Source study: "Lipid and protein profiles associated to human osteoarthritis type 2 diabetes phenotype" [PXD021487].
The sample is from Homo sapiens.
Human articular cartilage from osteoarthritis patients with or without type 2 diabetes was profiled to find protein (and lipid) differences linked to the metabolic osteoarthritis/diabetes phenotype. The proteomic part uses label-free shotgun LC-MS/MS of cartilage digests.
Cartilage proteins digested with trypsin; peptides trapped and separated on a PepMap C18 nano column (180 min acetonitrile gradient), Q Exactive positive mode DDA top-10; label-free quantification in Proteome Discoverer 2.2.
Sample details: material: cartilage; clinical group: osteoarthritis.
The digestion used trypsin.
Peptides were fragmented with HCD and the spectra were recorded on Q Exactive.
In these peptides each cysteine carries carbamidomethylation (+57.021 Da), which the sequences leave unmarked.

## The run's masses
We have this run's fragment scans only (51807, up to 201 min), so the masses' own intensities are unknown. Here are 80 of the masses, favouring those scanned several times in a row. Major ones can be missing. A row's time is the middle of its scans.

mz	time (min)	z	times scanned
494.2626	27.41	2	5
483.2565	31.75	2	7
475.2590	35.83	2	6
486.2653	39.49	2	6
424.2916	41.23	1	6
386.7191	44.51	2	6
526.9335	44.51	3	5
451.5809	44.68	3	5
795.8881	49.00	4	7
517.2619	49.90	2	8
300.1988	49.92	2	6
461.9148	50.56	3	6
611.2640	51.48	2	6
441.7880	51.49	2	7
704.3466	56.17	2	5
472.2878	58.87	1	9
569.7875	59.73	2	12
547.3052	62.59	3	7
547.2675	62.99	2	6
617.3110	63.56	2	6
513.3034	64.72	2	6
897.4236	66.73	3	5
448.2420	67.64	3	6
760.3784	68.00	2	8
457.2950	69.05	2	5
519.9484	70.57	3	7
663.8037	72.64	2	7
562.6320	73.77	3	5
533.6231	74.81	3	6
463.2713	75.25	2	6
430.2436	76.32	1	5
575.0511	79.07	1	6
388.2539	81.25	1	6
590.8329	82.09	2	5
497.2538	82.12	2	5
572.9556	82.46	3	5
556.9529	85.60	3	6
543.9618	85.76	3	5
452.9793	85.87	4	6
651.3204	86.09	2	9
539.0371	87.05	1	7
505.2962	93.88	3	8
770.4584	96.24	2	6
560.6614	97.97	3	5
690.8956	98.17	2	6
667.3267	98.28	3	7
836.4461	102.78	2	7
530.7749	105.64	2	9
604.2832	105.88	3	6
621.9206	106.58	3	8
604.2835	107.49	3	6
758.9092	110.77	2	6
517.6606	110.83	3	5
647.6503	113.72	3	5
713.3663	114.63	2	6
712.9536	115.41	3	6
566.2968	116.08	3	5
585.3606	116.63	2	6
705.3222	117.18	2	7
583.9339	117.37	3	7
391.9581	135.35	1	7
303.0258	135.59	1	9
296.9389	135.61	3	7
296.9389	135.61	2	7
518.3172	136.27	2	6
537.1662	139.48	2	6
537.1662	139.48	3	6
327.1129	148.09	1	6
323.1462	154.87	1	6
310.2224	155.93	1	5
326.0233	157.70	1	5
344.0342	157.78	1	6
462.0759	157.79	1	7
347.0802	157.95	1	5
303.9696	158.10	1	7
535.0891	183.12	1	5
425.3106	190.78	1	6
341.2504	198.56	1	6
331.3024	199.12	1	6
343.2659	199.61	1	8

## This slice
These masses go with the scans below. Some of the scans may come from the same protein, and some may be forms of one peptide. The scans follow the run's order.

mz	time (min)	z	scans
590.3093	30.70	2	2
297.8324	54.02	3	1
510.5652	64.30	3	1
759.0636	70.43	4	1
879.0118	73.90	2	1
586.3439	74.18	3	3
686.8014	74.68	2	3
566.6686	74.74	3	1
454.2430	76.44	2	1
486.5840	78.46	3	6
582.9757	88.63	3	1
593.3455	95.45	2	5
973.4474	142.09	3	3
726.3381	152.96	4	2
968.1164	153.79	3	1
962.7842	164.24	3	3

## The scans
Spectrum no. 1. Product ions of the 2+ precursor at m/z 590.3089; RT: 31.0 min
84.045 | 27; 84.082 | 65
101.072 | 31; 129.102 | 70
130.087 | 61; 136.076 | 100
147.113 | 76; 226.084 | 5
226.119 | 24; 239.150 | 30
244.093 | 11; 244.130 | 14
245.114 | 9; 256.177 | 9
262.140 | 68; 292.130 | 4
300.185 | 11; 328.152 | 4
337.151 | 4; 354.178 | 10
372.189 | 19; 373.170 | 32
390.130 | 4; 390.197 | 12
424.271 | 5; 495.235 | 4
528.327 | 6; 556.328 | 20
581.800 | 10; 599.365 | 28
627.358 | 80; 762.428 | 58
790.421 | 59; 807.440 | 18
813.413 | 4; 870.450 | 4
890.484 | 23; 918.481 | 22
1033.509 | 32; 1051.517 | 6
Leading candidate: VRVNSAYQDK
P(correct): 0.99
Lower-ranked matches: none in contention
Annotation:
84.045	immonium Q-NH3
84.082	immonium K-NH3
101.072	immonium Q
129.102	y1-H2O
130.087	y1-NH3
136.076	immonium Y
147.113	y1
239.150	b2-NH3
244.093	internal QD
244.130	y2-H2O
245.114	y2-NH3
256.177	b2
262.140	y2
292.130	internal YQ
372.189	y3-H2O
373.170	y3-NH3
390.197	y3
581.800	prec-NH3(2+)
599.365	a6
627.358	b6
762.428	a7
790.421	b7
890.484	a8
918.481	b8
1033.509	b9

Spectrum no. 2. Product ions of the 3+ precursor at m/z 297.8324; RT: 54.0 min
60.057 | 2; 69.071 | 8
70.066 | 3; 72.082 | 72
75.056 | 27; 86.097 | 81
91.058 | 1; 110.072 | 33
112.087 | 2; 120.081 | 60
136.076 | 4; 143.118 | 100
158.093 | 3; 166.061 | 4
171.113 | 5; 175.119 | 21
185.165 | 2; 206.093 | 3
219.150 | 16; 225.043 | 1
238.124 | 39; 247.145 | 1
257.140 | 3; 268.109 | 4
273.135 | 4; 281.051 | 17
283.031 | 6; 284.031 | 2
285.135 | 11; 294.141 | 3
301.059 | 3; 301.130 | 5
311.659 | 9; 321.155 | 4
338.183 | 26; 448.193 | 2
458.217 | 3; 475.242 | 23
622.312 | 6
Leading candidate: GIVFHYR
P(correct): 0.99
Lower-ranked matches: none in contention
Annotation:
72.082	immonium V
86.097	immonium L/I
110.072	immonium H
112.087	immonium R-NH3
120.081	immonium F
136.076	immonium Y
143.118	a2
158.093	y1-NH3
171.113	b2
175.119	y1
219.150	internal VF-CO
238.124	y3(2+)
247.145	internal VF
257.140	internal FH-CO
273.135	internal HY-CO
285.135	internal FH
301.130	internal HY
311.659	y4(2+)
321.155	y2-NH3
338.183	y2
458.217	y3-NH3
475.242	y3
622.312	y4

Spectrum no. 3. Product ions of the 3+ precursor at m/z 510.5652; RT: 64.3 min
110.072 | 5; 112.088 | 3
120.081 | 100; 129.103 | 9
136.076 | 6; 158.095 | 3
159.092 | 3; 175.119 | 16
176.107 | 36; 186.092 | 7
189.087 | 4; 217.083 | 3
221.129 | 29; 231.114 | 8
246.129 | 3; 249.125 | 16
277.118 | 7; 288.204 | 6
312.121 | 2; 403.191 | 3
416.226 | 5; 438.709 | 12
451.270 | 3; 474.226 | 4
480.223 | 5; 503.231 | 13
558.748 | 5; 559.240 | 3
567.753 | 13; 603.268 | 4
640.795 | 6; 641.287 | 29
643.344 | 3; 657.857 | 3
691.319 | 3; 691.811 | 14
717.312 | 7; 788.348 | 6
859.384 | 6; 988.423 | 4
Leading candidate: FTFQ(deam)EAANECRR
P(correct): 0.99
Lower-ranked matches: none in contention
Annotation:
112.088	immonium R-NH3
120.081	immonium F
158.095	y1-NH3
175.119	y1
221.129	a2
231.114	b2-H2O
246.129	y3(2+)
249.125	b2
277.118	internal FQ(deam)
403.191	y6(2+)
438.709	y7(2+)
474.226	y3-NH3
503.231	y8(2+)
558.748	y9-H2O(2+)
559.240	y9-NH3(2+)
567.753	y9(2+)
603.268	y4-NH3
641.287	y10(2+)
691.811	y11(2+)
717.312	y5-NH3
788.348	y6-NH3
859.384	y7-NH3
988.423	y8-NH3

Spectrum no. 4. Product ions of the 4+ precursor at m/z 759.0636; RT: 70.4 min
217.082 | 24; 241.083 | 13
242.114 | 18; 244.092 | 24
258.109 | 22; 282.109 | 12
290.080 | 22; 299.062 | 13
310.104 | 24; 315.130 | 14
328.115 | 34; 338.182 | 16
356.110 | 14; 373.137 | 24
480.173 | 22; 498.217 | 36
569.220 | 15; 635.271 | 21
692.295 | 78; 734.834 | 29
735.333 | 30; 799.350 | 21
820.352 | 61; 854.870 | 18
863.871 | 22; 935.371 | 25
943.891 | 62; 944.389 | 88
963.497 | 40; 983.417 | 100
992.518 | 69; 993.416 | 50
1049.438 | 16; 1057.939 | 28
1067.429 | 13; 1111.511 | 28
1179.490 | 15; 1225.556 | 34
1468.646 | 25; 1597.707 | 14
Leading candidate: ESESTAADQEVCEEGWNKYQGHCYR
P(correct): 0.99
Lower-ranked matches: none in contention
Annotation:
217.082	b2
244.092	internal DQ
258.109	internal QE
290.080	internal CE
315.130	internal ADQ
328.115	b3-H2O
338.182	y2
373.137	internal DQE
498.217	y3
635.271	y4
692.295	y5
734.834	y11(2+)
735.333	y11(2+) iso1
799.350	y12(2+)
820.352	y6
854.870	y13-H2O(2+)
863.871	y13(2+)
935.371	y14-NH3(2+)
943.891	y14(2+)
944.389	y14(2+) iso1
983.417	y7
993.416	y15(2+)
1049.438	y16-NH3(2+)
1057.939	y16(2+)
1111.511	y8
1179.490	y18(2+)
1225.556	y9
1468.646	y11
1597.707	y12

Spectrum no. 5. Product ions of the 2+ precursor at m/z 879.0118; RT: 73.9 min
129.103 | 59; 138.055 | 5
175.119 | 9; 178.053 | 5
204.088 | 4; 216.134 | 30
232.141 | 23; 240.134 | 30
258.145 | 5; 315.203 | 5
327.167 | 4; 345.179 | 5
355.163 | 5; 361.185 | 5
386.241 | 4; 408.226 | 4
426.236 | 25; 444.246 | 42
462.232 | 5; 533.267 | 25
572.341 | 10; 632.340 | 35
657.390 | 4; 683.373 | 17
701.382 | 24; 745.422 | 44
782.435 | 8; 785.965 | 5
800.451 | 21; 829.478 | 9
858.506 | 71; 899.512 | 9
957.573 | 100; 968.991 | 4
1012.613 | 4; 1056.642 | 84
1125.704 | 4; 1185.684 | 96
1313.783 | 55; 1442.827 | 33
Leading candidate: VSKEKEVVLLVATEGR
P(correct): 0.99
Lower-ranked matches: none in contention
Annotation:
175.119	y1
216.134	internal SK
232.141	y2
240.134	internal KE-H2O
258.145	internal KE
315.203	b3
327.167	internal SKE-H2O
345.179	internal SKE
361.185	y3
386.241	internal KEK
426.236	b4-H2O
444.246	b4
462.232	y4
533.267	y5
572.341	b5
632.340	y6
657.390	y12(2+)
683.373	b6-H2O
701.382	b6
745.422	y7
782.435	b7-H2O
785.965	y14(2+)
800.451	b7
829.478	y15(2+)
858.506	y8
899.512	b8
957.573	y9
1012.613	b9
1056.642	y10
1185.684	y11
1313.783	y12
1442.827	y13

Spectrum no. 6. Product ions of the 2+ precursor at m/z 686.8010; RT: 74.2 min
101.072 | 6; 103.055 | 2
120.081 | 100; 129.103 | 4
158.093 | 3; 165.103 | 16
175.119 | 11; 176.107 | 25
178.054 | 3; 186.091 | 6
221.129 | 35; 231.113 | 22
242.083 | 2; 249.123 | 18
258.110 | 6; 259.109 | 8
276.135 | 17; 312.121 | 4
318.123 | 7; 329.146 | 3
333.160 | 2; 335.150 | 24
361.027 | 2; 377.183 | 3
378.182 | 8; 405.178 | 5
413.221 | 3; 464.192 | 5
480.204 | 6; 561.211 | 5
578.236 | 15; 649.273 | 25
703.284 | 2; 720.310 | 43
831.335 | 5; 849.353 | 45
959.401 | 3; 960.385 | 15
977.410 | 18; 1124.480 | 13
Leading candidate: FTFQEAANECR
P(correct): 0.99
Lower-ranked matches: none in contention
Annotation:
101.072	immonium Q
120.081	immonium F
158.093	y1-NH3
175.119	y1
221.129	a2
231.113	b2-H2O
249.123	b2
258.110	internal QE
276.135	internal FQ
318.123	y2-NH3
329.146	internal QEA
335.150	y2
377.183	internal TFQ
378.182	b3-H2O
405.178	internal FQE
464.192	y3
480.204	y8-H2O(2+)
561.211	y4-NH3
578.236	y4
649.273	y5
703.284	y6-NH3
720.310	y6
831.335	y7-H2O
849.353	y7
959.401	y8-H2O
960.385	y8-NH3
977.410	y8
1124.480	y9

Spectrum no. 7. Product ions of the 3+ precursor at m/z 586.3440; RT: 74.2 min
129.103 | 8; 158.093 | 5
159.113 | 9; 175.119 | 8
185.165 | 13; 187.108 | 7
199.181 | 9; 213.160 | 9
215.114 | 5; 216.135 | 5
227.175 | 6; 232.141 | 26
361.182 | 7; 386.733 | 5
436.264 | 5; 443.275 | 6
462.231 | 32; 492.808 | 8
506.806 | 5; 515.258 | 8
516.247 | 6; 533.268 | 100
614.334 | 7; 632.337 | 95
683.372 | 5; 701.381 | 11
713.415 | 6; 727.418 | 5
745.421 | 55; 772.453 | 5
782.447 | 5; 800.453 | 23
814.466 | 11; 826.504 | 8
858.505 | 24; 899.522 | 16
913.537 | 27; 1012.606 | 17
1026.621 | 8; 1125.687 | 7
Same neutral mass as scan 5, in a different charge state and at about the same time. The peaks in common include scan 5's y1, y2, y3, y4, y5, y6, y7 and y8.
Leading candidate: VSKEKEVVLLVATEGR
P(correct): 0.99
Lower-ranked matches: none in contention
Annotation:
158.093	y1-NH3
159.113	a2
175.119	y1
185.165	internal VL-CO
187.108	b2
199.181	internal LL-CO
213.160	internal VL
215.114	y2-NH3
216.135	internal SK
227.175	internal LL
232.141	y2
361.182	y3
462.231	y4
506.806	b9(2+)
515.258	y5-H2O
516.247	y5-NH3
533.268	y5
632.337	y6
683.372	b6-H2O
701.381	b6
727.418	y7-H2O
745.421	y7
772.453	a7
782.447	b7-H2O
800.453	b7
858.505	y8
899.522	b8
1012.606	b9
1125.687	b10

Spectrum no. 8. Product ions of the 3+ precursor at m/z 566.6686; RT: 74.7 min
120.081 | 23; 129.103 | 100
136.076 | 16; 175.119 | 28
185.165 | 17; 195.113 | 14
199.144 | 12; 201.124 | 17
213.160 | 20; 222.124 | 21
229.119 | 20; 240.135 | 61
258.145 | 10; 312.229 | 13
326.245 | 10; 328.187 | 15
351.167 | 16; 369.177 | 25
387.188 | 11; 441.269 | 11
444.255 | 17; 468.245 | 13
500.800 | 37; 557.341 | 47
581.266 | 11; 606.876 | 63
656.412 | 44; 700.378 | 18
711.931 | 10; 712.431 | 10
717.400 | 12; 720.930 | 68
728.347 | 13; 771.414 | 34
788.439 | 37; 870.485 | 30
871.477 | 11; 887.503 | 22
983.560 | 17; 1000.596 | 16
Leading candidate: EKEVVLLVATEGRVR
P(correct): 0.99
Lower-ranked matches: none in contention
Annotation:
175.119	y1
185.165	internal VL-CO
199.144	internal VV
201.124	internal EV-CO
213.160	internal VL
229.119	internal EV
240.135	b2-H2O
258.145	b2
312.229	internal VVL
326.245	internal VLL
328.187	internal EVV
369.177	b3-H2O
387.188	b3
441.269	internal EVVL
444.255	y8(2+)
468.245	b4-H2O
500.800	y9(2+)
557.341	y10(2+)
606.876	y11(2+)
656.412	y12(2+)
700.378	y6-NH3
711.931	y13-H2O(2+)
712.431	y13-H2O(2+) iso1
717.400	y6
720.930	y13(2+)
771.414	y7-NH3
788.439	y7
870.485	y8-NH3
887.503	y8
983.560	y9-NH3
1000.596	y9

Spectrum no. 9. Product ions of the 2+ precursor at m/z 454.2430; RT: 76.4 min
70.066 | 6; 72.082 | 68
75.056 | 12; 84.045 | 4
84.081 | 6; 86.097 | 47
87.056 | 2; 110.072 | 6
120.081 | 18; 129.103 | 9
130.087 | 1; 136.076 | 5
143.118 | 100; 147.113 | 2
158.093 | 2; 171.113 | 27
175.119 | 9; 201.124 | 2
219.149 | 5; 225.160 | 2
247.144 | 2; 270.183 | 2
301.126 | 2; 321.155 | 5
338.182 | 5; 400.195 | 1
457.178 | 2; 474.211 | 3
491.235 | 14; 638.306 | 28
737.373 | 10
Compared with scan 2, this peptide measures about 16.00 Da heavier. Recurring here: scan 2's b2, y1 and y2. Moved by the same mass: that scan's y3 to 491.235, y4 to 638.306.
Leading candidate: GIVFH(ox)YR
P(correct): 0.90
Lower-ranked matches: none in contention
Annotation:
72.082	immonium V
86.097	immonium L/I
110.072	immonium H
120.081	immonium F
136.076	immonium Y
143.118	a2
158.093	y1-NH3
171.113	b2
175.119	y1
219.149	internal VF-CO
247.144	internal VF
270.183	b3
321.155	y2-NH3
338.182	y2
400.195	internal VFH(ox)
474.211	y3-NH3
491.235	y3
638.306	y4
737.373	y5

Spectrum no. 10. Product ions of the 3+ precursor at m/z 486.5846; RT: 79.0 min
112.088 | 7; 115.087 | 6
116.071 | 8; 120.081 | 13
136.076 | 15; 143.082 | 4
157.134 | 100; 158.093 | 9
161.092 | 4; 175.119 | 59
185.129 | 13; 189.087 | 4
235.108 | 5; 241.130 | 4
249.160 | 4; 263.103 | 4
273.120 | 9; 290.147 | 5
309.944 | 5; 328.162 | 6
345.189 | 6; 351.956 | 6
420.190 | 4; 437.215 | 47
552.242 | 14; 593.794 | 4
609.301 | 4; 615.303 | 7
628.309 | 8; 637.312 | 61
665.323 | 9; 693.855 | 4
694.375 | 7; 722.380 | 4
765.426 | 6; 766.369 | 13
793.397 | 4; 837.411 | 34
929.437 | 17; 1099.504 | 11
Leading candidate: AISTRYTLDFDR
P(correct): 0.99
Lower-ranked matches: none in contention
Annotation:
112.088	immonium R-NH3
120.081	immonium F
136.076	immonium Y
157.134	a2
158.093	y1-NH3
161.092	internal ST-CO
175.119	y1
185.129	b2
189.087	internal ST
235.108	internal DF-CO
263.103	internal DF
273.120	y2-NH3
290.147	y2
345.189	internal STR
420.190	y3-NH3
437.215	y3
552.242	y4
593.794	y9(2+)
628.309	y10-H2O(2+)
637.312	y10(2+)
665.323	y5
693.855	y11(2+)
766.369	y6
929.437	y7

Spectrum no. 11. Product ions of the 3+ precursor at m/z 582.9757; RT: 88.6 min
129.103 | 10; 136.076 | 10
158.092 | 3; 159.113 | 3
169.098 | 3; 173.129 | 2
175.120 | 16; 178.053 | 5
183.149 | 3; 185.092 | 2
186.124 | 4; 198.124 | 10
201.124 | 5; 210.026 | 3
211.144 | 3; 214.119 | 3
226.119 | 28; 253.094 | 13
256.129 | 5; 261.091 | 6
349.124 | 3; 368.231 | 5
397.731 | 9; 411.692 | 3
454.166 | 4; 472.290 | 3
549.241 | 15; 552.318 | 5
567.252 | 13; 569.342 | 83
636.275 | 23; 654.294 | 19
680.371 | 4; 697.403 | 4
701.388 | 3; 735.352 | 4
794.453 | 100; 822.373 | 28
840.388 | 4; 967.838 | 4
Leading candidate: HDNSLSVSIPQPSPLR
P(correct): 0.99
Lower-ranked matches: none in contention
Annotation:
158.092	y1-NH3
173.129	internal SL-CO
175.120	y1
183.149	internal IP-CO
185.092	internal PS
198.124	internal PQ-CO
201.124	internal SL
211.144	internal IP
226.119	internal PQ
253.094	b2
349.124	b3-H2O
368.231	y3-NH3
397.731	y7(2+)
411.692	b8-H2O(2+)
454.166	b4
472.290	y4
549.241	b5-H2O
552.318	y5-NH3
567.252	b5
569.342	y5
636.275	b6-H2O
680.371	y6-NH3
697.403	y6
794.453	y7
822.373	b8-H2O
840.388	b8

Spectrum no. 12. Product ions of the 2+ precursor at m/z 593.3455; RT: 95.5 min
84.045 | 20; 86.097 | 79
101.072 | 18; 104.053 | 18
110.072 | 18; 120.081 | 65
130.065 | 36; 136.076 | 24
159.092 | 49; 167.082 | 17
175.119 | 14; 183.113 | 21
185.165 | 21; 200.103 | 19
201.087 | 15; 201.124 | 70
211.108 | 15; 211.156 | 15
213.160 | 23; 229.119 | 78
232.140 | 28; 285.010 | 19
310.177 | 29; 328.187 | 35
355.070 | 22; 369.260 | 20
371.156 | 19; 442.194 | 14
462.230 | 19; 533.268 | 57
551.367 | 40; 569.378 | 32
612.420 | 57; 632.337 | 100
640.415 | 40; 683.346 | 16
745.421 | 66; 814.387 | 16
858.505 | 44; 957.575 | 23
Against scan 5, this peptide measures about 571.33 Da lighter. The peaks in common include that scan's y1, y2, y4, y5, y6, y7, y8 and y9. Moved by the same mass: scan 5's b7 to 229.119 (b2 here), b8 to 328.187 (b3 here).
Leading candidate: EVVLLVATEGR
P(correct): 0.99
Lower-ranked matches: none in contention
Annotation:
84.045	immonium E-H2O
86.097	immonium L/I
175.119	y1
185.165	internal VL-CO
201.124	a2
211.108	b2-H2O
213.160	internal VL
229.119	b2
232.140	y2
310.177	b3-H2O
328.187	b3
462.230	y4
533.268	y5
632.337	y6
745.421	y7
858.505	y8
957.575	y9

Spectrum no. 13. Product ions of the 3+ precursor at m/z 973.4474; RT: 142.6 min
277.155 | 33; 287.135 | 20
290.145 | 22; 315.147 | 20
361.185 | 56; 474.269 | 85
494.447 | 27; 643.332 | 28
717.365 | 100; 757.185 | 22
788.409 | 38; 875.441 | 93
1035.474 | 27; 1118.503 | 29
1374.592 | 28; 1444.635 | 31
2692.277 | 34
Leading candidate: LATTGQLYLAWQAGM(ox)DM(ox)CSAGWLADR
P(correct): 0.90
Lower-ranked matches: none in contention
Annotation:
277.155	internal LY
287.135	internal TGQ
290.145	y2
315.147	internal WQ
361.185	y3
474.269	y4
717.365	y6
788.409	y7
875.441	y8
1035.474	y9
1118.503	y10-CH4SO

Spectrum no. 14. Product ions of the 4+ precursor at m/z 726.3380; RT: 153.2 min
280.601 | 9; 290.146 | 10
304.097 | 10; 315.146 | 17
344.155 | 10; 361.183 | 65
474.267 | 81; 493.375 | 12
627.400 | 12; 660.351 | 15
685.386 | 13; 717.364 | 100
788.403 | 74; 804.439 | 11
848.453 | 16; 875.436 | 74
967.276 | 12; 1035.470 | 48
Leading candidate: LATTGQLYLAWQAGM(ox)DMCSAGWLADR
P(correct): 0.50
Lower-ranked matches: LATTGQLYLAWQAGMDM(ox)CSAGWLADR - 0.40
Annotation, taking the likeliest candidate:
290.146	y2
315.146	internal WQ
344.155	y3-NH3
361.183	y3
474.267	y4
660.351	y5
685.386	b7
717.364	y6
788.403	y7
848.453	b8
875.436	y8
1035.470	y9

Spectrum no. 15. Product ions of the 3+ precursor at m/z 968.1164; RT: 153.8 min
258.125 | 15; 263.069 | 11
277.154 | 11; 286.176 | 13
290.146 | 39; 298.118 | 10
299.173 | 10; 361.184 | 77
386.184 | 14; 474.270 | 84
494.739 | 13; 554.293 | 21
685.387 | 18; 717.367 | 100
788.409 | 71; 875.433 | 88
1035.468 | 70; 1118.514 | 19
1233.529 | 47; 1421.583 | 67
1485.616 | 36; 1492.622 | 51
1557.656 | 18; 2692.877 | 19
Against scan 13, the neutral mass is about 15.99 Da lighter. Recurring here: that scan's y2, y3, y4, y6, y7, y8 and y9.
Leading candidate: LATTGQLYLAWQAGMDM(ox)CSAGWLADR
P(correct): 0.60
Lower-ranked matches: LATTGQLYLAWQAGM(ox)DMCSAGWLADR - 0.25
Annotation, taking the likeliest candidate:
258.125	internal AW
263.069	internal DM(ox)
277.154	internal LY
286.176	b3
290.146	y2
299.173	internal GQL
361.184	y3
386.184	internal AWQ
474.270	y4
554.293	b6-H2O
685.387	b7
717.367	y6
788.409	y7
875.433	y8
1035.468	y9
1233.529	y11-CH4SO
1485.616	y13

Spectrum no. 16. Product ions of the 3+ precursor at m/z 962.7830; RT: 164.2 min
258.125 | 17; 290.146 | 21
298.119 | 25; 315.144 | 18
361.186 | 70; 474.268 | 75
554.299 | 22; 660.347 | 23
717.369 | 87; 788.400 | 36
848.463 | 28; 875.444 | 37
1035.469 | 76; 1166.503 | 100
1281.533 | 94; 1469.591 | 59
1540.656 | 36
Against scan 13, this peptide measures about 31.99 Da lighter. The peaks in common include scan 13's y2, y3, y4, y6, y7, y8 and y9.
Leading candidate: LATTGQLYLAWQAGMDMCSAGWLADR
P(correct): 0.99
Lower-ranked matches: none in contention
Annotation:
258.125	internal AW
290.146	y2
315.144	internal WQ
361.186	y3
474.268	y4
554.299	b6-H2O
660.347	y5
717.369	y6
788.400	y7
848.463	b8
875.444	y8
1035.469	y9
1166.503	y10
1281.533	y11
1469.591	y13
1540.656	y14

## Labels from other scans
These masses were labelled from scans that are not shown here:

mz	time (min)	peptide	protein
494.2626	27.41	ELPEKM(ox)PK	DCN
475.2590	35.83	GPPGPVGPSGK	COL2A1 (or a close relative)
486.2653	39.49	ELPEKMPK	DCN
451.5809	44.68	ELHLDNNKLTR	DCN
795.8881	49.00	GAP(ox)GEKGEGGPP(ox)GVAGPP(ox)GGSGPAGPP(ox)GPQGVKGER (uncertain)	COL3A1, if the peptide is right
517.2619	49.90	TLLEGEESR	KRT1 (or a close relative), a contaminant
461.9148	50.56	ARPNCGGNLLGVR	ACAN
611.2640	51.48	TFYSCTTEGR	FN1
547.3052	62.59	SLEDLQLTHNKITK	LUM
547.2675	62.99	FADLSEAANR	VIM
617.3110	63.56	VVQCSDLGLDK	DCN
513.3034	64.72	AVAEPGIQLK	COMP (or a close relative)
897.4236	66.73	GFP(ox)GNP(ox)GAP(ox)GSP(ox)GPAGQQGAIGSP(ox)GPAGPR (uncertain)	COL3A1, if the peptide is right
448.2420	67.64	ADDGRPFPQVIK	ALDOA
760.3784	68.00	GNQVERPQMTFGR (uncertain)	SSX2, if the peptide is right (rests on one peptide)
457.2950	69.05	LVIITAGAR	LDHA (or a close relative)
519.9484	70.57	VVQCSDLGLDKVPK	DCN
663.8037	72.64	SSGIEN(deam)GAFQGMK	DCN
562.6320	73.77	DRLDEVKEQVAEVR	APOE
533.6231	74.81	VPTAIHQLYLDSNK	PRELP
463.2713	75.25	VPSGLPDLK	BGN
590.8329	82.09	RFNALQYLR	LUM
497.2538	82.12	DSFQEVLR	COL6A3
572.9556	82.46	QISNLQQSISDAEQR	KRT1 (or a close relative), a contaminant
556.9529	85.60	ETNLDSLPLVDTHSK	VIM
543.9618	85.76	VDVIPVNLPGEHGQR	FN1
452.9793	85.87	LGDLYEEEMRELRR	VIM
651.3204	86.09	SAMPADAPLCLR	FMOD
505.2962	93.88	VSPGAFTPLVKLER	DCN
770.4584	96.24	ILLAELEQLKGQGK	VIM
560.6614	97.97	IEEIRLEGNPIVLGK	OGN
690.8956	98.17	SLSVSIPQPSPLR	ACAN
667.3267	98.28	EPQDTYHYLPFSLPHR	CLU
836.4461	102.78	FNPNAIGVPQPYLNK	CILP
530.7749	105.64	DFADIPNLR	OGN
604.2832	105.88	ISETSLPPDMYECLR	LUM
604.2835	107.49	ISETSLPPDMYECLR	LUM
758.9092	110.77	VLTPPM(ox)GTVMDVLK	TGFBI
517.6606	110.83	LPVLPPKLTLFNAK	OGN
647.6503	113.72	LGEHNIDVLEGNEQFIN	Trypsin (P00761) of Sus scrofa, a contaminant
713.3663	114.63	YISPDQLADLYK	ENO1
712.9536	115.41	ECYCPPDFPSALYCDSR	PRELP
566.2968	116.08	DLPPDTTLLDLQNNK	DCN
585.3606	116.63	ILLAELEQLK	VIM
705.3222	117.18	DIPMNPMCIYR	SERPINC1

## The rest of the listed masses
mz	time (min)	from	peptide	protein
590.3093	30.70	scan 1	VRVNSAYQDK	ACAN
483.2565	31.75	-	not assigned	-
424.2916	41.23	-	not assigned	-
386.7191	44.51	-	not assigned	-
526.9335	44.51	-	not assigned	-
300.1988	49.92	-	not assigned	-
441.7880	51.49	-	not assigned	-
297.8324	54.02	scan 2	GIVFHYR	ACAN
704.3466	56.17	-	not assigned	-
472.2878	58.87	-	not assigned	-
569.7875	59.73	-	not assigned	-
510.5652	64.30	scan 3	FTFQ(deam)EAANECRR	ACAN
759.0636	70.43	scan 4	ESESTAADQEVCEEGWNKYQGHCYR	a variant or close relative of ACAN
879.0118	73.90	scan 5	VSKEKEVVLLVATEGR	ACAN
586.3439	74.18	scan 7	VSKEKEVVLLVATEGR	ACAN
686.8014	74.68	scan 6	FTFQEAANECR	ACAN
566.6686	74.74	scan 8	EKEVVLLVATEGRVR	ACAN
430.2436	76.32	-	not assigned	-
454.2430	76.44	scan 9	GIVFH(ox)YR	ACAN
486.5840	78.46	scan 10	AISTRYTLDFDR	ACAN
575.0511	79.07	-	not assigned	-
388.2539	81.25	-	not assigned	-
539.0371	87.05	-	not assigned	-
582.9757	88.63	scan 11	HDNSLSVSIPQPSPLR	ACAN
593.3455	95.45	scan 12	EVVLLVATEGR	ACAN
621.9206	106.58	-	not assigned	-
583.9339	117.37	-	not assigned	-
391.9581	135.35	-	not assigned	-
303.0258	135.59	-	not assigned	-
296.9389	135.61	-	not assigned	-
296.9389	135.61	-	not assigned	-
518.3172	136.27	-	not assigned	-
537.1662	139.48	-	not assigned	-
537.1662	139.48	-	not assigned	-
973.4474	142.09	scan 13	LATTGQLYLAWQAGM(ox)DM(ox)CSAGWLADR	ACAN
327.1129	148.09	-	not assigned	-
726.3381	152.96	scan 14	LATTGQLYLAWQAGM(ox)DMCSAGWLADR (site uncertain)	ACAN
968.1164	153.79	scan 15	LATTGQLYLAWQAGMDM(ox)CSAGWLADR (site uncertain)	ACAN
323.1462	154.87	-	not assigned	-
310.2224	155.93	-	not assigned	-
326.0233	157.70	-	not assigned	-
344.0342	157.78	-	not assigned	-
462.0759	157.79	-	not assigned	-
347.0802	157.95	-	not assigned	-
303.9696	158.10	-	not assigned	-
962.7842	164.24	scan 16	LATTGQLYLAWQAGMDMCSAGWLADR	ACAN
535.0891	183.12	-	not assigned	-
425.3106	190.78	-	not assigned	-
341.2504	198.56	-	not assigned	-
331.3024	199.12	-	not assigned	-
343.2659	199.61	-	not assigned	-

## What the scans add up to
- Scans 1, 2, 3, 4, 5, 6, 7, 8, 9, 10, 11, 12, 13, 14, 15 and 16: 11 peptides of Aggrecan core protein (ACAN, P16112) or of its close relatives.